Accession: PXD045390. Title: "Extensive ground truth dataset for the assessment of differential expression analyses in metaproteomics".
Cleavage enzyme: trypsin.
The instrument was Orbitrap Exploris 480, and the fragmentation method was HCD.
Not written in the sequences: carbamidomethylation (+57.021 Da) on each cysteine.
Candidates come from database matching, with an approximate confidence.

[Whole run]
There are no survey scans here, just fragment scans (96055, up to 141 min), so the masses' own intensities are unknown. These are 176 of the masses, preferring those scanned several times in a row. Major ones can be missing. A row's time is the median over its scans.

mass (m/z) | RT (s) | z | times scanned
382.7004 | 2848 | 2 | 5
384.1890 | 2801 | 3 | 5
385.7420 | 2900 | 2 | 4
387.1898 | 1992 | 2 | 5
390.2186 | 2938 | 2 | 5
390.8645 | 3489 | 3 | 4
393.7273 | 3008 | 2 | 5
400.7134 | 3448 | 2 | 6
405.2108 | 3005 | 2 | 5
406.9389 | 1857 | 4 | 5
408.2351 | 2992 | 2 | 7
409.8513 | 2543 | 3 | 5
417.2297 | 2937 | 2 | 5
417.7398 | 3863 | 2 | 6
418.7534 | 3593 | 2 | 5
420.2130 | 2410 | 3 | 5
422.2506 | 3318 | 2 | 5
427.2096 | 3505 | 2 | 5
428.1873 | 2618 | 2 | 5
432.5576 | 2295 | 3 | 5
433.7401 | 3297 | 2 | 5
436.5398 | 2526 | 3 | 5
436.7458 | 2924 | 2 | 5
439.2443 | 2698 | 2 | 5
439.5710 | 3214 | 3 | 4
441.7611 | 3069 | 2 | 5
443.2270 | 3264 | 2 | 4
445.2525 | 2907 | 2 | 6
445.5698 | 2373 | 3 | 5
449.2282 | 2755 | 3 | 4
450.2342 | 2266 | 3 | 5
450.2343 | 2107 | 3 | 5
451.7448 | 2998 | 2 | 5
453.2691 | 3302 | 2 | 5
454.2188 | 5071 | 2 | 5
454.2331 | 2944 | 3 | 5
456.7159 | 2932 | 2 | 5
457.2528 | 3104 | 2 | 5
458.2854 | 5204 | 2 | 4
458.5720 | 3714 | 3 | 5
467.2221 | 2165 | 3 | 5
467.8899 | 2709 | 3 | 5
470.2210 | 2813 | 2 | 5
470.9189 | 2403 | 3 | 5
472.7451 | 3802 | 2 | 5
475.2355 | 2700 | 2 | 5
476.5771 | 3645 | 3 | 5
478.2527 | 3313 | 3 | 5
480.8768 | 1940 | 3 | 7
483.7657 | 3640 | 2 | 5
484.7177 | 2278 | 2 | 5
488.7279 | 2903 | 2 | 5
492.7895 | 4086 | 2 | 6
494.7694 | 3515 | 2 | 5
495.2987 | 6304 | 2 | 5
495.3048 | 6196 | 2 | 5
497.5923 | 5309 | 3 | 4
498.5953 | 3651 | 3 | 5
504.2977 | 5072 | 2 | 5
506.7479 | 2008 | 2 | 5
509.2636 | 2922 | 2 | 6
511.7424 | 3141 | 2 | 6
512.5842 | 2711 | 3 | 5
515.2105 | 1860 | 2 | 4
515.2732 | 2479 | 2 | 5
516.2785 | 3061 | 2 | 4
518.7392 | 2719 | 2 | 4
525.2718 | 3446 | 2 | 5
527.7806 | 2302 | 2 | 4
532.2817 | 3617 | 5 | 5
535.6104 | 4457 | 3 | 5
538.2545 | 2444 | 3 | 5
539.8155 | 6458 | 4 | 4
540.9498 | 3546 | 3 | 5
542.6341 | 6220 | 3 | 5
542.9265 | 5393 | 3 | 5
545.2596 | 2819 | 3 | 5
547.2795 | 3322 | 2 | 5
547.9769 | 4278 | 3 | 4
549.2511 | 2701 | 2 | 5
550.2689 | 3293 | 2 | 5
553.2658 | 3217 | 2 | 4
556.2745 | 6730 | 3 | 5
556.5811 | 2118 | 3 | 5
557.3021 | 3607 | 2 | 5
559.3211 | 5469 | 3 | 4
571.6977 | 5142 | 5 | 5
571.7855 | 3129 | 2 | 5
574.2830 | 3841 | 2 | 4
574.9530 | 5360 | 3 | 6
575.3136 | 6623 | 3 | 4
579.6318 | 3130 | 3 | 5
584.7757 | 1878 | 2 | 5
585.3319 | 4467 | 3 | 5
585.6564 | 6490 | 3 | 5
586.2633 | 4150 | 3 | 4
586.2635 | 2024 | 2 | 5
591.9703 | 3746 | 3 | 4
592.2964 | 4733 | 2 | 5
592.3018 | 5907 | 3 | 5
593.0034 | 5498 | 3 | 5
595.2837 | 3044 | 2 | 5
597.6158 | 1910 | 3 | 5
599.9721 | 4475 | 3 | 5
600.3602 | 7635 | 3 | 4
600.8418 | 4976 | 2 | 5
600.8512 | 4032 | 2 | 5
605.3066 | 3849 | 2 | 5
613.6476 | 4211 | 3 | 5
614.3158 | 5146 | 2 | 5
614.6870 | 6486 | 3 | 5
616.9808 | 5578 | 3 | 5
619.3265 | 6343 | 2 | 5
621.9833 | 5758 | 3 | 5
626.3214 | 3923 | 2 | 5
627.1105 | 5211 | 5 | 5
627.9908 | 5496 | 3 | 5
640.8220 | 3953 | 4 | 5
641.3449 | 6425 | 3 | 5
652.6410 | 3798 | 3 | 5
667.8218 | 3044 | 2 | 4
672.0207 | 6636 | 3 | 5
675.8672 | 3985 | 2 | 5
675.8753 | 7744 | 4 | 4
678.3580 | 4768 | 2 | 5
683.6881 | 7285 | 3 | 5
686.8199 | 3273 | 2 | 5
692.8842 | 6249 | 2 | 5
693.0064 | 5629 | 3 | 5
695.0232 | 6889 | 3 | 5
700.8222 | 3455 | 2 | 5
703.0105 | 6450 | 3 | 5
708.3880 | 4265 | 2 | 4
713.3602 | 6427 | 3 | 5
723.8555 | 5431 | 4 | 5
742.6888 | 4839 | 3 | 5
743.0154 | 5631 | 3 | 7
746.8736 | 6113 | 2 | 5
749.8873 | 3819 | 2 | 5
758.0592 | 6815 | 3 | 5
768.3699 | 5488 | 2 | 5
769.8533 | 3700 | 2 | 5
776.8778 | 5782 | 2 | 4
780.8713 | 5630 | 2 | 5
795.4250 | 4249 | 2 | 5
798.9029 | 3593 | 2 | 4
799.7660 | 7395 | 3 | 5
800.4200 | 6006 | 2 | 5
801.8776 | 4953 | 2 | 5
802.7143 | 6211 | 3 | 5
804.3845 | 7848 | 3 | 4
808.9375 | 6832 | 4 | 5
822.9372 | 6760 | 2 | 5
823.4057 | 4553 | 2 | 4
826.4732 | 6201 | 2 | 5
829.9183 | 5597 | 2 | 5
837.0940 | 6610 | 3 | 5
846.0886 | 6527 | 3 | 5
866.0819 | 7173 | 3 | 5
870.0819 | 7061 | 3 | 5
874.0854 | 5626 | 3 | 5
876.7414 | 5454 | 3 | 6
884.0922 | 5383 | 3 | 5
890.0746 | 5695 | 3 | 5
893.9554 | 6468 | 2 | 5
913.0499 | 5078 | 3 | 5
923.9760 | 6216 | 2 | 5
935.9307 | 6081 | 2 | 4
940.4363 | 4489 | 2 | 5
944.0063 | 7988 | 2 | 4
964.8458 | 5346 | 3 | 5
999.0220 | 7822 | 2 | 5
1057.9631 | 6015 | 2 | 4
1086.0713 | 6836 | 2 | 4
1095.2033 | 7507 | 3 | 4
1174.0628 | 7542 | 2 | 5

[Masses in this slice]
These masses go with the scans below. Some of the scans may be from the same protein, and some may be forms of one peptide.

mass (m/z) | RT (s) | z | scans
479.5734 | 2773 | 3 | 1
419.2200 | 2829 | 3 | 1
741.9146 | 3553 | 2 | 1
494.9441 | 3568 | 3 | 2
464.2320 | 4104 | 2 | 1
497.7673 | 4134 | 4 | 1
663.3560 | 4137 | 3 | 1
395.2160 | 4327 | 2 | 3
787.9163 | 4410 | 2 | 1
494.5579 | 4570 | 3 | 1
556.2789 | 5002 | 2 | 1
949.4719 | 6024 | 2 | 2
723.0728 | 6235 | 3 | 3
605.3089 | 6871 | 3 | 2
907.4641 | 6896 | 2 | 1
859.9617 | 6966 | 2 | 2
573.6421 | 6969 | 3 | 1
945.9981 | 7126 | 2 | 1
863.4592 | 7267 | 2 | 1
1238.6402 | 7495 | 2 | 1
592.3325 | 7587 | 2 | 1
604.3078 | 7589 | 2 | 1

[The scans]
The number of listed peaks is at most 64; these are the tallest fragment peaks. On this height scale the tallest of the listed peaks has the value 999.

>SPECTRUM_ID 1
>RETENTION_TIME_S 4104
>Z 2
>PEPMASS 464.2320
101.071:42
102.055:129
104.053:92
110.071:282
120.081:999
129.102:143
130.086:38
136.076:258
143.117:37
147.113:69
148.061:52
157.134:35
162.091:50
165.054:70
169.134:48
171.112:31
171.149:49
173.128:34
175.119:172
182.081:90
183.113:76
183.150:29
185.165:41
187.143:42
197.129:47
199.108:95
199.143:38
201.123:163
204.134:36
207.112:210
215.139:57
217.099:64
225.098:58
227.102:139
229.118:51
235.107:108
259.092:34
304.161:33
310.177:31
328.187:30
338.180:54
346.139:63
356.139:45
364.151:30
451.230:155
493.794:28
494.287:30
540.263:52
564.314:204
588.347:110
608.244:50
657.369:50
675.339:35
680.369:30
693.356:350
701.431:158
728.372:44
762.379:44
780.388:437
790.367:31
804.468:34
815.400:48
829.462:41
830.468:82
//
Peak identities: 102.055 imm(E); 120.081 imm(F); 175.119 y1; 207.112 a2; 217.099 b2-H2O; 235.107 b2; 304.161 y2; 338.180 y5-H2O 2+; 346.139 b3-H2O; 364.151 b3; 451.230 y3; 564.314 y4; 675.339 y5-H2O; 693.356 y5; 762.379 y6-H2O; 780.388 y6
Peptide call: FSEIFER
Est. probability: 0.99

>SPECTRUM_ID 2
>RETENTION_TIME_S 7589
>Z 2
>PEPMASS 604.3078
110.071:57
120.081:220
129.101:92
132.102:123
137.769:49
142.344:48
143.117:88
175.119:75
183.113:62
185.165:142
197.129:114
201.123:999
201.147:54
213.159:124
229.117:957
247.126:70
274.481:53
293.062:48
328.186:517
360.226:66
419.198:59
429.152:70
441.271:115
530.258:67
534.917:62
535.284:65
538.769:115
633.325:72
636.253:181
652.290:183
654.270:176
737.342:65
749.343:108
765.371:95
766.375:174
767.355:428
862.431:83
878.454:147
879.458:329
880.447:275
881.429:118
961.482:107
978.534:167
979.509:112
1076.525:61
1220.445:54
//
Peak identities: 132.102 y1; 185.165 internal LV-CO; 201.123 a2; 213.159 internal LV; 229.117 b2; 328.186 b3; 429.152 y4; 441.271 b4; 636.253 y6-H2O; 654.270 y6; 749.343 y7-H2O; 767.355 y7; 862.431 y8-H2O; 880.447 y8; 961.482 y9-H2O; 979.509 y9; 1076.525 b10
Peptide call: DLVILPQSADI with an aluminium ion in place of three protons (+23.958 Da); the site is not settled
Est. probability: 0.90

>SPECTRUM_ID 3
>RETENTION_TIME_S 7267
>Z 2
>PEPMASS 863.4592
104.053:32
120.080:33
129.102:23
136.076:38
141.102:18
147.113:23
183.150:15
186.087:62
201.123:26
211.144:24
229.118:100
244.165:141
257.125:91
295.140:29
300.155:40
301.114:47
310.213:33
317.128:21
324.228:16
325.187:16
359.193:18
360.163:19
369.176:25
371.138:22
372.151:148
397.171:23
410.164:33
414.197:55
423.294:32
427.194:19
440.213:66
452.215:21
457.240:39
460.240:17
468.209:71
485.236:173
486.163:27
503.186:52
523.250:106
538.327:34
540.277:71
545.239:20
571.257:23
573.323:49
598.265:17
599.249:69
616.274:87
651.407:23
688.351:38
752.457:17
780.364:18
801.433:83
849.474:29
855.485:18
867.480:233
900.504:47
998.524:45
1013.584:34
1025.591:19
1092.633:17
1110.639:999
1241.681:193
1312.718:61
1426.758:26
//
Peak identities: 104.053 imm(M); 129.102 y1-H2O; 147.113 y1; 183.150 internal PL-CO; 186.087 internal AN; 201.123 a2; 211.144 internal PL; 229.118 b2; 244.165 y2; 257.125 internal ANA; 300.155 b3; 301.114 internal DAN; 310.213 internal PLV; 317.128 internal NAM; 359.193 y3; 372.151 internal DANA; 397.171 b4-NH3; 414.197 b4; 423.294 internal PLVI; 457.240 a5; 460.240 y4; 468.209 b5-NH3; 485.236 b5; 538.327 internal PLVID; 573.323 y5; 598.265 b6-H2O; 599.249 b6-NH3; 616.274 b6; 651.407 internal PLVIDL; 688.351 y6; 801.433 y7; 900.504 y8; 1013.584 y9; 1092.633 y10-H2O; 1110.639 y10; 1241.681 y11; 1312.718 y12; 1426.758 y13
Peptide call: LDANAMPLVIDLTDPK
Est. probability: 0.99

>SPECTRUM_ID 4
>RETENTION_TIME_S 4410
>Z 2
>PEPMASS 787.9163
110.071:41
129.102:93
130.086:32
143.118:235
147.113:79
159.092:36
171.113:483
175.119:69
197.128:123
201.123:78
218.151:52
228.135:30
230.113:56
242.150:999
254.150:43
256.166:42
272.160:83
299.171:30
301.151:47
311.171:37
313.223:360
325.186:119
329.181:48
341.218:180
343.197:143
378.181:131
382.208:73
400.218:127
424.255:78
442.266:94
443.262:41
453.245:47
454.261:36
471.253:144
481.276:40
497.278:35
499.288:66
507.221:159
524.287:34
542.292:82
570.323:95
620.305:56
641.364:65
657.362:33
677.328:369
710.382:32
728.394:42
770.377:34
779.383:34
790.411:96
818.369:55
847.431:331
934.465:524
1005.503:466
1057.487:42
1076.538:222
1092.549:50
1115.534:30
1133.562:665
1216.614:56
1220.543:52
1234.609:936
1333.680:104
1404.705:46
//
Peak identities: 129.102 y1-H2O; 130.086 y1-NH3; 143.118 a2; 147.113 y1; 171.113 b2; 201.123 y2-NH3; 218.151 y2; 228.135 internal GIG; 230.113 internal TGA; 242.150 b3; 254.150 internal AVT-H2O; 272.160 internal AVT; 301.151 internal TGAA; 313.223 a4; 329.181 internal AVTG; 341.218 b4; 343.197 internal AAVT; 378.181 y3; 424.255 b5-H2O; 442.266 b5; 481.276 b6-H2O; 499.288 b6; 507.221 y4; 570.323 b7; 620.305 y5; 641.364 b8; 677.328 y6; 710.382 b9-H2O; 728.394 b9; 790.411 y7; 847.431 y8; 934.465 y9; 1005.503 y10; 1076.538 y11; 1133.562 y12; 1234.609 y13; 1333.680 y14; 1404.705 y15
Peptide call: VAAVTGAASGIGLECAK
Est. probability: 0.99

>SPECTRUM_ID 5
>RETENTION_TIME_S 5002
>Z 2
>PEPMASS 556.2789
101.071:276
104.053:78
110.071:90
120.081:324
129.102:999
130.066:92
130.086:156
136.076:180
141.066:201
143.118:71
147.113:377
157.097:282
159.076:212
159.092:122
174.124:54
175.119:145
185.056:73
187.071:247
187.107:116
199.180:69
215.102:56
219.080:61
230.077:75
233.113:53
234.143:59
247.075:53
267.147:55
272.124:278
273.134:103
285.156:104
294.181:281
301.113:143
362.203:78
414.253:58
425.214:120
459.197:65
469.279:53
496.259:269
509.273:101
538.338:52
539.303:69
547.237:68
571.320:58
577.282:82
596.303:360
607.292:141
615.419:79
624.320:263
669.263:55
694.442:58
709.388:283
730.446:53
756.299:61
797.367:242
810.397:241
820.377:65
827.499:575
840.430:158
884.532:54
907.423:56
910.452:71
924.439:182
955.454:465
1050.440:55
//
Peak identities: 104.053 imm(M); 120.081 imm(F); 129.102 a2; 130.086 y1-NH3; 147.113 y1; 157.097 b2; 272.124 b3; 362.203 y4; 509.273 y5; 596.303 y6; 709.388 y7; 840.430 y8; 955.454 y9
Peptide call: GVDMLSFGGTK
Est. probability: 0.99
Probable co-eluting peptide: ADNWQAMFK (2+), giving 187.071 b2; 294.181 y2; 301.113 b3; 496.259 y4; 624.320 y5; 810.397 y6; 924.439 y7

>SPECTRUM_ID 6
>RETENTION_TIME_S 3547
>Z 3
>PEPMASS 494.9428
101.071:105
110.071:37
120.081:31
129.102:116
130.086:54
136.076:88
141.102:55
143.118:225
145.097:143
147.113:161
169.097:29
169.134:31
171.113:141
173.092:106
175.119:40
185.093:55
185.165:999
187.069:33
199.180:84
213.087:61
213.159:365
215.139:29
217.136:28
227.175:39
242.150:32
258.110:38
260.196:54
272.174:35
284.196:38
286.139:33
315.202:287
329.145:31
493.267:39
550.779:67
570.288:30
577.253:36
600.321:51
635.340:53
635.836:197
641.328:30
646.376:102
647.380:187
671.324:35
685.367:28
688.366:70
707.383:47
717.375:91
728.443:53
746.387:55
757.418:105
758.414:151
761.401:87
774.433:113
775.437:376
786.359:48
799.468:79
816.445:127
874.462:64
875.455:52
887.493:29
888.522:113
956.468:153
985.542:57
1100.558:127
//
Peak identities: 129.102 y1-H2O; 130.086 y1-NH3; 141.102 internal PA-CO; 143.118 internal VA-CO; 147.113 y1; 169.097 internal PA; 171.113 internal VA; 185.093 internal DP-CO; 185.165 a2; 187.069 internal GE; 213.087 internal DP; 213.159 b2; 258.110 internal GEA; 284.196 b3; 286.139 internal AVD; 315.202 y3; 493.267 y10 2+; 550.779 y11 2+; 600.321 y12 2+; 635.836 y13 2+; 685.367 y14 2+; 728.443 y7; 799.468 y8; 985.542 y10; 1100.558 y11
Peptide call: LVAVDGEAGKIDPAK
Est. probability: 0.99

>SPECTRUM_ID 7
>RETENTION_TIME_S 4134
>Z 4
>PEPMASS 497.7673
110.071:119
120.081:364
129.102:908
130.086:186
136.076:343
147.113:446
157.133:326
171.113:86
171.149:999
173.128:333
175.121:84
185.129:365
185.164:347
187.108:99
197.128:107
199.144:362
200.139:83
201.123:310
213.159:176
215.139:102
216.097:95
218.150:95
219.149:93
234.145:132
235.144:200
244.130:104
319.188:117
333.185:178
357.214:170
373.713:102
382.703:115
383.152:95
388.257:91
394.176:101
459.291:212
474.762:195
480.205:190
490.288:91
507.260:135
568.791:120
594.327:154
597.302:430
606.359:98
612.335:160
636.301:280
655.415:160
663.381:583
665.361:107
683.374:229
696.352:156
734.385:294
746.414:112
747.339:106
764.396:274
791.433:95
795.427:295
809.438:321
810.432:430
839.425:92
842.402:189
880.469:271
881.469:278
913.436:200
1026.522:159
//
Peak identities: 129.102 y1-H2O; 130.086 y1-NH3; 147.113 y1; 171.149 a2; 199.144 b2; 234.145 y2; 382.703 y6 2+; 394.176 y3; 474.762 y8 2+; 507.260 y4; 597.302 y15 3+; 636.301 y5; 764.396 y6
Peptide call: VVLVDRNEDALKEICSK
Est. probability: 0.99
Probable co-eluting peptide: KDIPGTAM[+15.9949]GFAGLAK (3+), giving 218.150 y2; 244.130 b2; 357.214 b3; 388.257 y4; 459.291 y5; 606.359 y6; 612.335 b6; 663.381 y7; 683.374 b7

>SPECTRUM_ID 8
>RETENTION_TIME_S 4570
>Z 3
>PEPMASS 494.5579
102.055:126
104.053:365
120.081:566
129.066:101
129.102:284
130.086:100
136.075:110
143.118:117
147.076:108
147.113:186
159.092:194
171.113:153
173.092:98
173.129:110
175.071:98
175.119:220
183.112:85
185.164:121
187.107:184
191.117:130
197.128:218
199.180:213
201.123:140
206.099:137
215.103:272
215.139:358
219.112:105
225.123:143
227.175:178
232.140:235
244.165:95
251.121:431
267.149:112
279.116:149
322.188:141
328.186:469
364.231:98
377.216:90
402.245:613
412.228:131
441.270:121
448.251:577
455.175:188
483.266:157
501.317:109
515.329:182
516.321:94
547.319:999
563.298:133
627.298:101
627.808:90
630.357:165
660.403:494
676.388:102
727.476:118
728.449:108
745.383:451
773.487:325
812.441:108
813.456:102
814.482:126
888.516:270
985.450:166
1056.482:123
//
Peak identities: 104.053 imm(M); 120.081 imm(F); 129.102 y1-H2O; 130.086 y1-NH3; 147.113 y1; 159.092 imm(W); 251.121 a2; 267.149 y2-NH3; 279.116 b2; 412.228 y4; 483.266 y5; 985.450 y9; 1056.482 y10
Peptide call: MFFASDNWAGAHK
Est. probability: 0.99
Probable co-eluting peptide: VDLLVATTR (2+), giving 175.119 y1; 215.103 b2; 328.186 b3; 377.216 y3; 441.270 b4; 448.251 y4; 547.319 y5; 660.403 y6; 773.487 y7; 888.516 y8

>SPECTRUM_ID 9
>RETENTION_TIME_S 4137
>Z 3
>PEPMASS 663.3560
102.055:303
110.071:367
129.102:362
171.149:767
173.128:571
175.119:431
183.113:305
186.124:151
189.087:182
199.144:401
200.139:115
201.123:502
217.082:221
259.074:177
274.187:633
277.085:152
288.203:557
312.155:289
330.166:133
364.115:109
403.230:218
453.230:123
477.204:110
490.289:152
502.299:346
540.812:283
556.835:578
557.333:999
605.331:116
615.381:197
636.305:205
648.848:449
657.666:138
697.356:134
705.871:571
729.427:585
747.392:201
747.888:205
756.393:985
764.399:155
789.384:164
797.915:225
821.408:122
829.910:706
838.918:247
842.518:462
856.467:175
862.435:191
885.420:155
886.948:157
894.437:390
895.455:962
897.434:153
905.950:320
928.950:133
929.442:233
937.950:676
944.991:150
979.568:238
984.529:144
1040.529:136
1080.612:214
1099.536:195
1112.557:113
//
The same neutral mass as scan 7, at another charge and at about the same time. Shared peaks include scan 7's b2, y5 and y6.
Peak identities: 102.055 imm(E); 129.102 y1-H2O; 171.149 a2; 199.144 b2; 636.305 y5; 657.666 prec-NH3 3+; 764.399 y6; 789.384 y13 2+; 829.910 y14-H2O 2+; 838.918 y14 2+; 886.948 y15-NH3 2+; 895.455 y15 2+; 944.991 y16 2+; 1040.529 b9
Peptide call: VVLVDRNEDALKEICSK
Est. probability: 0.90
Probable co-eluting peptide: LSEM[+15.9949]TNSETHLNIVEVR (3+), giving 175.119 y1; 201.123 b2; 274.187 y2; 330.166 b3; 403.230 y3; 477.204 b4; 502.299 y4; 615.381 y5; 729.427 y6; 979.568 y8; 1080.612 y9

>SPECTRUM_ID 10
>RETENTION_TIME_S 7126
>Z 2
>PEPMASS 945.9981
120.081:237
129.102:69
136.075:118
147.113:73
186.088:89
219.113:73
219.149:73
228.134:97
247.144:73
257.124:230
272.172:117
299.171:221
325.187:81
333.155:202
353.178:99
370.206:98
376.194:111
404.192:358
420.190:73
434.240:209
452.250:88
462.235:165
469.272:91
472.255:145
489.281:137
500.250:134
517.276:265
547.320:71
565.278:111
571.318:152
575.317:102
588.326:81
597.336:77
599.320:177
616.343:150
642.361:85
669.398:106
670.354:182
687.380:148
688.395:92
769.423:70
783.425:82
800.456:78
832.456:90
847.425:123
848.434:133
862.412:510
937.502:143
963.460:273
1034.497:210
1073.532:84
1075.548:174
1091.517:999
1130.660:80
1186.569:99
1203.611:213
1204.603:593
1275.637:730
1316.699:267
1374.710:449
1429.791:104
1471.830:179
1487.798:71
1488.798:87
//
Peak identities: 120.081 imm(F); 129.102 y1-H2O; 147.113 y1; 186.088 internal AN; 219.113 b2; 257.124 internal ANA; 333.155 b3; 370.206 internal ANAL; 404.192 b4; 434.240 y3; 489.281 a5; 500.250 b5-NH3; 517.276 b5; 565.278 y4; 599.320 b6-NH3; 616.343 b6; 670.354 b7-NH3; 687.380 b7; 862.412 y7; 963.460 y8; 1034.497 y9; 1091.517 y10; 1204.603 y11; 1275.637 y12; 1374.710 y13; 1487.798 y14; 1488.798 y14 isotope
Peptide call: FANALVALGATPAEMTWK
Est. probability: 0.99
Probable co-eluting peptide: GGIAYILQQDYGLNLPR (2+), giving 228.134 b3; 272.172 y2; 299.171 b4; 462.235 b5; 575.317 b6; 1075.548 y9; 1203.611 y10; 1316.699 y11

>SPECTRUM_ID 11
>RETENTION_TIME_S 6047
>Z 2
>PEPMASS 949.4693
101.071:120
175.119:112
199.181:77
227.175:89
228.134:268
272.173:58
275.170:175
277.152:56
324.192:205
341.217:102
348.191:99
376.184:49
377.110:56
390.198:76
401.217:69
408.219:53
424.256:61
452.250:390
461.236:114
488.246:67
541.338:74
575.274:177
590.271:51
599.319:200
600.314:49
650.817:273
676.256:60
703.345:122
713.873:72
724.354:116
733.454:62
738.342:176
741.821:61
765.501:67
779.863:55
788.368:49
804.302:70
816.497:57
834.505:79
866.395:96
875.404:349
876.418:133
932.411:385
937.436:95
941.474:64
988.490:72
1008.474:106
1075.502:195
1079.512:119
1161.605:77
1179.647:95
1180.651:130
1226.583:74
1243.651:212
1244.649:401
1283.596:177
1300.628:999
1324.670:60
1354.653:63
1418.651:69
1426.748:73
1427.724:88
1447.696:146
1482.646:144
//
Peak identities: 175.119 y1; 199.181 a2; 227.175 b2; 575.274 y5; 703.345 y7; 866.395 y8; 937.436 y9; 1008.474 y10; 1079.512 y11; 1226.583 y12; 1283.596 y13; 1354.653 y14
Peptide call: LLTESAGFAAAYGAGDLDR
Est. probability: 0.99

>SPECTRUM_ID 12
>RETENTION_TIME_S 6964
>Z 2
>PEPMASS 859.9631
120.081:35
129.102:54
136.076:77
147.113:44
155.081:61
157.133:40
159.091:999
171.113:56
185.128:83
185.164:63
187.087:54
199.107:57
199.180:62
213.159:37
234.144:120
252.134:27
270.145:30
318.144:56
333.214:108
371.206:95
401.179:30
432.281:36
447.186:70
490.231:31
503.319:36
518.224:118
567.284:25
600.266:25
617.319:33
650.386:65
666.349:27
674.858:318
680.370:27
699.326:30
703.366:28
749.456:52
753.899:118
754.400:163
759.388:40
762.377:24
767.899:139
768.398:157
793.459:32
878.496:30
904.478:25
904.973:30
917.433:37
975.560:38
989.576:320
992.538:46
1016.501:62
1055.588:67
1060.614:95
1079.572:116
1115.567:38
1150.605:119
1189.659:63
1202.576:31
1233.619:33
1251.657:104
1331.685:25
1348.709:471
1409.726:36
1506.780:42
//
Peak identities: 120.081 imm(F); 129.102 y1-H2O; 147.113 y1; 157.133 a2; 159.091 imm(W); 171.113 internal AV; 185.128 b2; 199.107 internal PT; 234.144 y2; 252.134 internal PTA-H2O; 270.145 internal PTA; 333.214 y3; 371.206 b3; 432.281 y4; 490.231 internal NEVF; 503.319 y5; 600.266 internal PTASNE; 650.386 y6; 666.349 y13-NH3 2+; 674.858 y13 2+; 749.456 y7; 759.388 y14-NH3 2+; 767.899 y14 2+; 768.398 y14 2+ isotope; 878.496 y8; 992.538 y9; 1079.572 y10; 1150.605 y11; 1251.657 y12; 1331.685 y13-NH3; 1348.709 y13
Peptide call: LAWPTASNEVFAVVSK
Est. probability: 0.99

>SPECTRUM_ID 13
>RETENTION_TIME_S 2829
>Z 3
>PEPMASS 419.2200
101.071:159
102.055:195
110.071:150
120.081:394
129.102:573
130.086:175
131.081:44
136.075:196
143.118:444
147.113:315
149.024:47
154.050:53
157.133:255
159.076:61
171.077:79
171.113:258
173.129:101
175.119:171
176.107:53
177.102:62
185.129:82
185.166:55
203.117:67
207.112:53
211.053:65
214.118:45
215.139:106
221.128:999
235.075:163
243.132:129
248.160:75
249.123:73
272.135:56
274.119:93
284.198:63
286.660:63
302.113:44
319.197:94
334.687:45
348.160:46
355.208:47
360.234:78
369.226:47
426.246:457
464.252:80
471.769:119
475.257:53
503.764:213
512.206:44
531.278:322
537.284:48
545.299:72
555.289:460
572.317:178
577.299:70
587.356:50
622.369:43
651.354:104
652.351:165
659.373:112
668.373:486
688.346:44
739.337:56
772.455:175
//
Peak identities: no ion series assigned
Peptide call: unidentified

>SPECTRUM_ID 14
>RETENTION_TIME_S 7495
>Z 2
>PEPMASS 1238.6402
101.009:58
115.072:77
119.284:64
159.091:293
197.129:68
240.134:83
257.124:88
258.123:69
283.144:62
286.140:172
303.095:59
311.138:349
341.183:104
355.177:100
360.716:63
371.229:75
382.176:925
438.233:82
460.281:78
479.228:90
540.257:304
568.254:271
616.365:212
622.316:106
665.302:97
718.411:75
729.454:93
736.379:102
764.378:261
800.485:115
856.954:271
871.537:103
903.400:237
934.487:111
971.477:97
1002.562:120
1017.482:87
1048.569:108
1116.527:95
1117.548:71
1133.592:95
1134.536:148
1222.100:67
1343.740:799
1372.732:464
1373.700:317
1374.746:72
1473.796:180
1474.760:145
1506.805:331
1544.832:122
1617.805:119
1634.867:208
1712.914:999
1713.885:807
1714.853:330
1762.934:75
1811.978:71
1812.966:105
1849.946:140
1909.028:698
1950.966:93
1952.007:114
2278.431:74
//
Peak identities: 159.091 imm(W); 197.129 internal PV; 240.134 internal PAA; 258.123 internal AW; 283.144 a2; 311.138 b2; 341.183 internal PAAT; 355.177 internal AWP; 382.176 b3; 438.233 internal PAATP; 540.257 a4; 568.254 b4; 665.302 b5; 718.411 y6; 736.379 a6; 764.378 b6; 856.954 y16 2+; 934.487 y8; 1372.732 y12; 1473.796 y13; 1544.832 y14; 1712.914 y16; 1811.978 y17; 1812.966 y17 isotope; 1909.028 y18
Peptide call: FYAWPVPAATPELVSESETLIR
Est. probability: 0.90
Probable co-eluting peptide: EGVIGATSQQYPLMMAALGVEAIK (2+), giving 286.140 b3; 616.365 y6; 729.454 y7; 800.485 y8; 971.477 b10; 1002.562 y10; 1134.536 b11; 1343.740 y13; 1506.805 y14; 1634.867 y15; 1762.934 y16; 1849.946 y17

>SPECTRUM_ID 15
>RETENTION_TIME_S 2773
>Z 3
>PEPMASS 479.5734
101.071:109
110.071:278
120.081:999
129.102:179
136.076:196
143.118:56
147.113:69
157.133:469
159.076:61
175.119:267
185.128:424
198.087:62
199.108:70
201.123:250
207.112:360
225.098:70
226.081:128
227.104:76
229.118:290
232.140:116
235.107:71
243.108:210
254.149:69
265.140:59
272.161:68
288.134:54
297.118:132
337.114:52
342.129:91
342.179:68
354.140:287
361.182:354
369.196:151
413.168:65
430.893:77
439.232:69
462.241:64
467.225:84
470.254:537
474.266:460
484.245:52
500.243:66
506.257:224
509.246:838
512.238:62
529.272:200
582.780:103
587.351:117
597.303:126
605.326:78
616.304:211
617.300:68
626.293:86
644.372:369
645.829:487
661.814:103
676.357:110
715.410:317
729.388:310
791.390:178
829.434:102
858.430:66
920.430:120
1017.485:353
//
Peak identities: 110.071 imm(H); 120.081 imm(F); 157.133 a2; 159.076 internal AS; 175.119 y1; 185.128 b2; 199.108 internal PE-CO; 207.112 internal SF-CO; 227.104 internal PE; 232.140 y2; 235.107 internal SF; 254.149 b3-H2O; 272.161 b3; 342.129 internal PED; 369.196 y3; 413.168 internal PEDA; 500.243 y9-H2O 2+; 506.257 y4; 509.246 y9 2+; 512.238 internal PEDAV; 582.780 y10 2+; 605.326 y5; 626.293 y11 2+; 661.814 y12 2+; 676.357 y6; 791.390 y7; 920.430 y8; 1017.485 y9
Peptide call: IASFPEDAVHHGR as its M+1 isotope
Est. probability: 0.99

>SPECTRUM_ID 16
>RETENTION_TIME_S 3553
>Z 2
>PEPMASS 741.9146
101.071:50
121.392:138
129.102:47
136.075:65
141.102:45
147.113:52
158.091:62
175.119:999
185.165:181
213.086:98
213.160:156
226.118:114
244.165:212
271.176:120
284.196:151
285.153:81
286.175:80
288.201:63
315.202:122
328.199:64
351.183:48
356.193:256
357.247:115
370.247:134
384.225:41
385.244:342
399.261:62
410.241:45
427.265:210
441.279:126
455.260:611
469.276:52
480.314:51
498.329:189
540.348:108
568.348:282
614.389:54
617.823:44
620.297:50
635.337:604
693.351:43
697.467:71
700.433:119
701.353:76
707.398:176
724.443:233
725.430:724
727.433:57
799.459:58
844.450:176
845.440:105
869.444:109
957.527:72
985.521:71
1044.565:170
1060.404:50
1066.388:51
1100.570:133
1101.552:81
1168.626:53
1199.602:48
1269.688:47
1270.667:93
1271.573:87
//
Same neutral mass as scan 6, at another charge and at about the same time. Recurring here: scan 6's b2, b3, y1, y3, y8, y10 and y11.
Peak identities: 129.102 y1-H2O; 147.113 y1; 185.165 a2; 213.160 b2; 284.196 b3; 315.202 y3; 799.459 y8; 985.521 y10; 1100.570 y11; 1168.626 b12; 1270.667 y13
Peptide call: LVAVDGEAGKIDPAK
Est. probability: 0.90

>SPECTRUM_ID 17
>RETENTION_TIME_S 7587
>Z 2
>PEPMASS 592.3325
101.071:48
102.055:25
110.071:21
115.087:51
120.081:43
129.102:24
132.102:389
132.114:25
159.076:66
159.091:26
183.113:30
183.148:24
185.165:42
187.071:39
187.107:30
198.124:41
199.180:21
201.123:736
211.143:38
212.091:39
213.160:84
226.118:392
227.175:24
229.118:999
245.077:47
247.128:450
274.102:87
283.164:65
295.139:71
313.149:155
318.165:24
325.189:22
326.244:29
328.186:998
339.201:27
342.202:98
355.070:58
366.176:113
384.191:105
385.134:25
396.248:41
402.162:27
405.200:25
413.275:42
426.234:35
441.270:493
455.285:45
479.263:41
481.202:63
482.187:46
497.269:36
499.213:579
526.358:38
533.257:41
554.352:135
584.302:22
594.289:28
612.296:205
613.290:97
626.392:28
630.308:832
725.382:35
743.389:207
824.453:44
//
Relative to scan 2, this peptide measures about 23.95 Da lighter. Shared peaks include scan 2's b2, b3, b4 and y1. Moved by the same mass: that scan's y4 to 405.200, y6 to 630.308, y7 to 743.389.
Peak identities: 101.071 imm(Q); 132.102 y1; 159.076 internal SA; 183.148 internal LP-CO; 185.165 internal LV-CO; 187.071 internal AD; 198.124 internal PQ-CO; 199.180 internal IL-CO; 201.123 a2; 211.143 internal LP; 213.160 internal LV; 226.118 internal PQ; 227.175 internal IL; 229.118 b2; 247.128 y2; 274.102 internal SAD; 295.139 internal PQS-H2O; 313.149 internal PQS; 318.165 y3; 326.244 internal LVI; 328.186 b3; 339.201 internal LPQ; 402.162 internal QSAD; 405.200 y4; 413.275 a4; 426.234 internal LPQS; 441.270 b4; 499.213 internal PQSAD; 526.358 a5; 533.257 y5; 554.352 b5; 612.296 y6-H2O; 630.308 y6; 725.382 y7-H2O; 743.389 y7
Peptide call: DLVILPQSADI
Est. probability: 0.99

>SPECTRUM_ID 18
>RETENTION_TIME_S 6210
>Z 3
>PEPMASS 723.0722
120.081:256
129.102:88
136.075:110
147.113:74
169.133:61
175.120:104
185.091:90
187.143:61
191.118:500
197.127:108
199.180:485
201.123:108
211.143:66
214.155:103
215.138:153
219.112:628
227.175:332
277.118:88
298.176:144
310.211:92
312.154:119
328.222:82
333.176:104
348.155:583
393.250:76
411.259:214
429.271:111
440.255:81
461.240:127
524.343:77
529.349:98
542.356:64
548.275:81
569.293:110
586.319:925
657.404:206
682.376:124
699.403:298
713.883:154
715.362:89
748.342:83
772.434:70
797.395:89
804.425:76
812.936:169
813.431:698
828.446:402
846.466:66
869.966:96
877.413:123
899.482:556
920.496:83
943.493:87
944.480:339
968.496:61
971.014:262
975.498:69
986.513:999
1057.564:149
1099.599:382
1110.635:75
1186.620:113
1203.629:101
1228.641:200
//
Peak identities: no ion series assigned
Peptide call: no confident match
Part of the spectrum fits: AFELSAELPGVDAK (2+), giving 147.113 y1; 219.112 b2; 333.176 y3; 348.155 b3; 461.240 b4; 548.275 b5; 586.319 y6; 699.403 y7; 828.446 y8; 899.482 y9; 986.513 y10; 1099.599 y11; 1228.641 y12

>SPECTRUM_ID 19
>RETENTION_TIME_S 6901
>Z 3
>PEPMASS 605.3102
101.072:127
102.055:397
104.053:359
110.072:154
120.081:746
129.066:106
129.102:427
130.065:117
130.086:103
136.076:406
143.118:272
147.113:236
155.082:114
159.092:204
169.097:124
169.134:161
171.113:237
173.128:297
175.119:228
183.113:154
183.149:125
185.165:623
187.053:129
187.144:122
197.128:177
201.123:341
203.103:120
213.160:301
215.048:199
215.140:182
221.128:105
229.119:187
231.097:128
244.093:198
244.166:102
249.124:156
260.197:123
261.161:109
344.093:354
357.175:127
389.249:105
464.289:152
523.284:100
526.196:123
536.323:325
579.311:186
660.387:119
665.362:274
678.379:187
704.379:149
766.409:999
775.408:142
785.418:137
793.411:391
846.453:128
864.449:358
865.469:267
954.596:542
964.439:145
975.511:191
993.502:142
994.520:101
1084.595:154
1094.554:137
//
Peak identities: 102.055 imm(E); 120.081 imm(F); 129.102 y1-H2O; 130.086 y1-NH3; 147.113 y1; 185.165 a2; 213.160 b2; 260.197 y2; 464.289 y4; 579.311 y5; 678.379 y6; 775.408 y7-H2O; 793.411 y7; 864.449 y8
Peptide call: LVTSFATTEADVDGFLK
Est. probability: 0.99

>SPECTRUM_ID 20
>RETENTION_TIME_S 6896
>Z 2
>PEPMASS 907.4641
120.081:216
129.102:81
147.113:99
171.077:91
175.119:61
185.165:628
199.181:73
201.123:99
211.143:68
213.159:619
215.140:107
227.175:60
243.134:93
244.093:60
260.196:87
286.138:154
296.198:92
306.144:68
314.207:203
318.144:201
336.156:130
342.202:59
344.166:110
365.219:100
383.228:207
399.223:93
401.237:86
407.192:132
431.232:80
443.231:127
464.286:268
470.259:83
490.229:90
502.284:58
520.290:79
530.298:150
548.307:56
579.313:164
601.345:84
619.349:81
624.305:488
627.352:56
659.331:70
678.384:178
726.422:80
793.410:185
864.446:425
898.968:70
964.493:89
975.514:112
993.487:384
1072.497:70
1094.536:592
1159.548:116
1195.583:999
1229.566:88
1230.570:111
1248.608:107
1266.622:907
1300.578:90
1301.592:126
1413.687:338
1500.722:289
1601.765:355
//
The same neutral mass as scan 19, in a different charge state and at about the same time. Recurring here: that scan's b2, y1, y2, y4, y5, y6, y7 and y8.
Peak identities: 120.081 imm(F); 129.102 y1-H2O; 147.113 y1; 185.165 a2; 201.123 internal VT; 213.159 b2; 260.196 y2; 286.138 internal ADV; 296.198 b3-H2O; 306.144 internal SFA; 314.207 b3; 318.144 internal TSF-H2O; 336.156 internal TSF; 383.228 b4-H2O; 401.237 b4; 407.192 internal TSFA; 464.286 y4; 530.298 b5-H2O; 548.307 b5; 579.313 y5; 619.349 b6; 678.384 y6; 793.410 y7; 864.446 y8; 993.487 y9; 1094.536 y10; 1195.583 y11; 1248.608 y12-H2O; 1266.622 y12; 1413.687 y13; 1500.722 y14; 1601.765 y15
Peptide call: LVTSFATTEADVDGFLK
Est. probability: 0.99

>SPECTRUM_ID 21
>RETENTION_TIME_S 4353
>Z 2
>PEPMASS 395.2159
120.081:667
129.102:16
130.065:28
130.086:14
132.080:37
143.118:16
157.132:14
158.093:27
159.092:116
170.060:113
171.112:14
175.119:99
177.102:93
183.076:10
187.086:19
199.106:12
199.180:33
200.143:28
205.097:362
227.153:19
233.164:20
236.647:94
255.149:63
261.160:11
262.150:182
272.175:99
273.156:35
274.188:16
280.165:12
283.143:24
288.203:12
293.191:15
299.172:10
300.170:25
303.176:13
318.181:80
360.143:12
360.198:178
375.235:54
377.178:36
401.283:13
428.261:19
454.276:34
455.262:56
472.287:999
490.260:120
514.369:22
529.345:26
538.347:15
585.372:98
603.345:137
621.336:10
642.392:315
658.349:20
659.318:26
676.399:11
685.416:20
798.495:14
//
Peak identities: 129.102 y1-H2O; 130.086 y1-NH3; 159.092 imm(W); 272.175 a2; 300.170 b2; 490.260 y5; 603.345 y6
Peptide call: WLATGNK
Est. probability: 0.85
Lower-ranked matches: none of these (0.15)

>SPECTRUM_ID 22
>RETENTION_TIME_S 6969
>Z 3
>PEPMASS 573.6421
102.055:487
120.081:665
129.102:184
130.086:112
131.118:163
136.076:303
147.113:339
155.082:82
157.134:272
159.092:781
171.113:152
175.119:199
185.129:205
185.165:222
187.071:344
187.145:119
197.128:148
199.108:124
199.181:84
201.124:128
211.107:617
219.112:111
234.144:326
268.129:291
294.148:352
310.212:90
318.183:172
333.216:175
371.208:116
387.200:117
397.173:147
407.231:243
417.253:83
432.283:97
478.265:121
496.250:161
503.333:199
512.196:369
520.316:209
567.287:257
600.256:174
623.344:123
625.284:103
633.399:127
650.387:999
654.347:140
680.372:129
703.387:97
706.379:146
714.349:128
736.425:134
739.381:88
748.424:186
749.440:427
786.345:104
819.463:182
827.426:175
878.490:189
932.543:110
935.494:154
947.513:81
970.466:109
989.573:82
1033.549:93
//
The same neutral mass as scan 12, at another charge and at about the same time. The peaks in common include scan 12's b2, b3, y1, y2, y3, y4, y6 and y8.
Peak identities: 102.055 imm(E); 120.081 imm(F); 129.102 y1-H2O; 130.086 y1-NH3; 147.113 y1; 157.134 a2; 159.092 imm(W); 185.129 b2; 234.144 y2; 318.183 internal VFA; 333.216 y3; 371.208 b3; 432.283 y4; 650.387 y6; 878.490 y8; 970.466 b9
Peptide call: LAWPTASNEVFAVVSK
Est. probability: 0.99

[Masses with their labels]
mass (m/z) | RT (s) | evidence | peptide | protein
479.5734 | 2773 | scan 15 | IASFPEDAVHHGR as its M+1 isotope | ltaE
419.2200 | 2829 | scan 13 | unlabelled | -
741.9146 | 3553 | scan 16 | LVAVDGEAGKIDPAK | ltaE
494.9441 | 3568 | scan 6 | LVAVDGEAGKIDPAK | ltaE
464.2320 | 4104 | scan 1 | FSEIFER | ltaE
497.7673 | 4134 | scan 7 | VVLVDRNEDALKEICSK | rbtD1
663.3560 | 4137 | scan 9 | VVLVDRNEDALKEICSK | rbtD1
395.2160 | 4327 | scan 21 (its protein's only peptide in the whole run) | WLATGNK | Cell envelope protein (A0A179BXX6) (rests on one peptide)
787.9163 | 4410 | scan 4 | VAAVTGAASGIGLECAK | rbtD1
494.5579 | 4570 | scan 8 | MFFASDNWAGAHK | ltaE
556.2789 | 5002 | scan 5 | GVDMLSFGGTK | ltaE
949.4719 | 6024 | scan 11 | LLTESAGFAAAYGAGDLDR | ltaE
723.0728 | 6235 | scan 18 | unlabelled | -
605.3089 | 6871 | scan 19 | LVTSFATTEADVDGFLK | ltaE
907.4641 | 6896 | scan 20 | LVTSFATTEADVDGFLK | ltaE
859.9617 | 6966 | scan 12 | LAWPTASNEVFAVVSK | ltaE
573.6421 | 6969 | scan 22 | LAWPTASNEVFAVVSK | ltaE
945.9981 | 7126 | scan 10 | FANALVALGATPAEMTWK | ltaE
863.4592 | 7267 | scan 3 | LDANAMPLVIDLTDPK | rbtD1
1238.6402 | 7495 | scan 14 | FYAWPVPAATPELVSESETLIR | ltaE
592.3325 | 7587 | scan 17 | DLVILPQSADI | rbtD1
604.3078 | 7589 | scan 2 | DLVILPQSADI, carrying an aluminium ion in place of three protons (+23.958 Da) at an undetermined site | rbtD1

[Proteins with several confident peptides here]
- Scans 1, 5, 6, 8, 10, 11, 12, 14, 15, 16, 19, 20 and 22: 10 peptides of L-threonine aldolase (ltaE, Q1MBV8, Rhizobium johnstonii). These scans cover residues 1-13, 19-37, 43-49, 102-116, 121-133, 175-192, 194-204, 280-295 and 308-346 of its 350 residues.
- Scans 2, 3, 4, 7, 9 and 17: 4 peptides of Ribitol dehydrogenase, determined experimentally to be required for growth on ribitol (rbtD1, Q1M746, Rhizobium johnstonii). These scans cover residues 9-25, 34-66 and 232-242 of its 242 residues.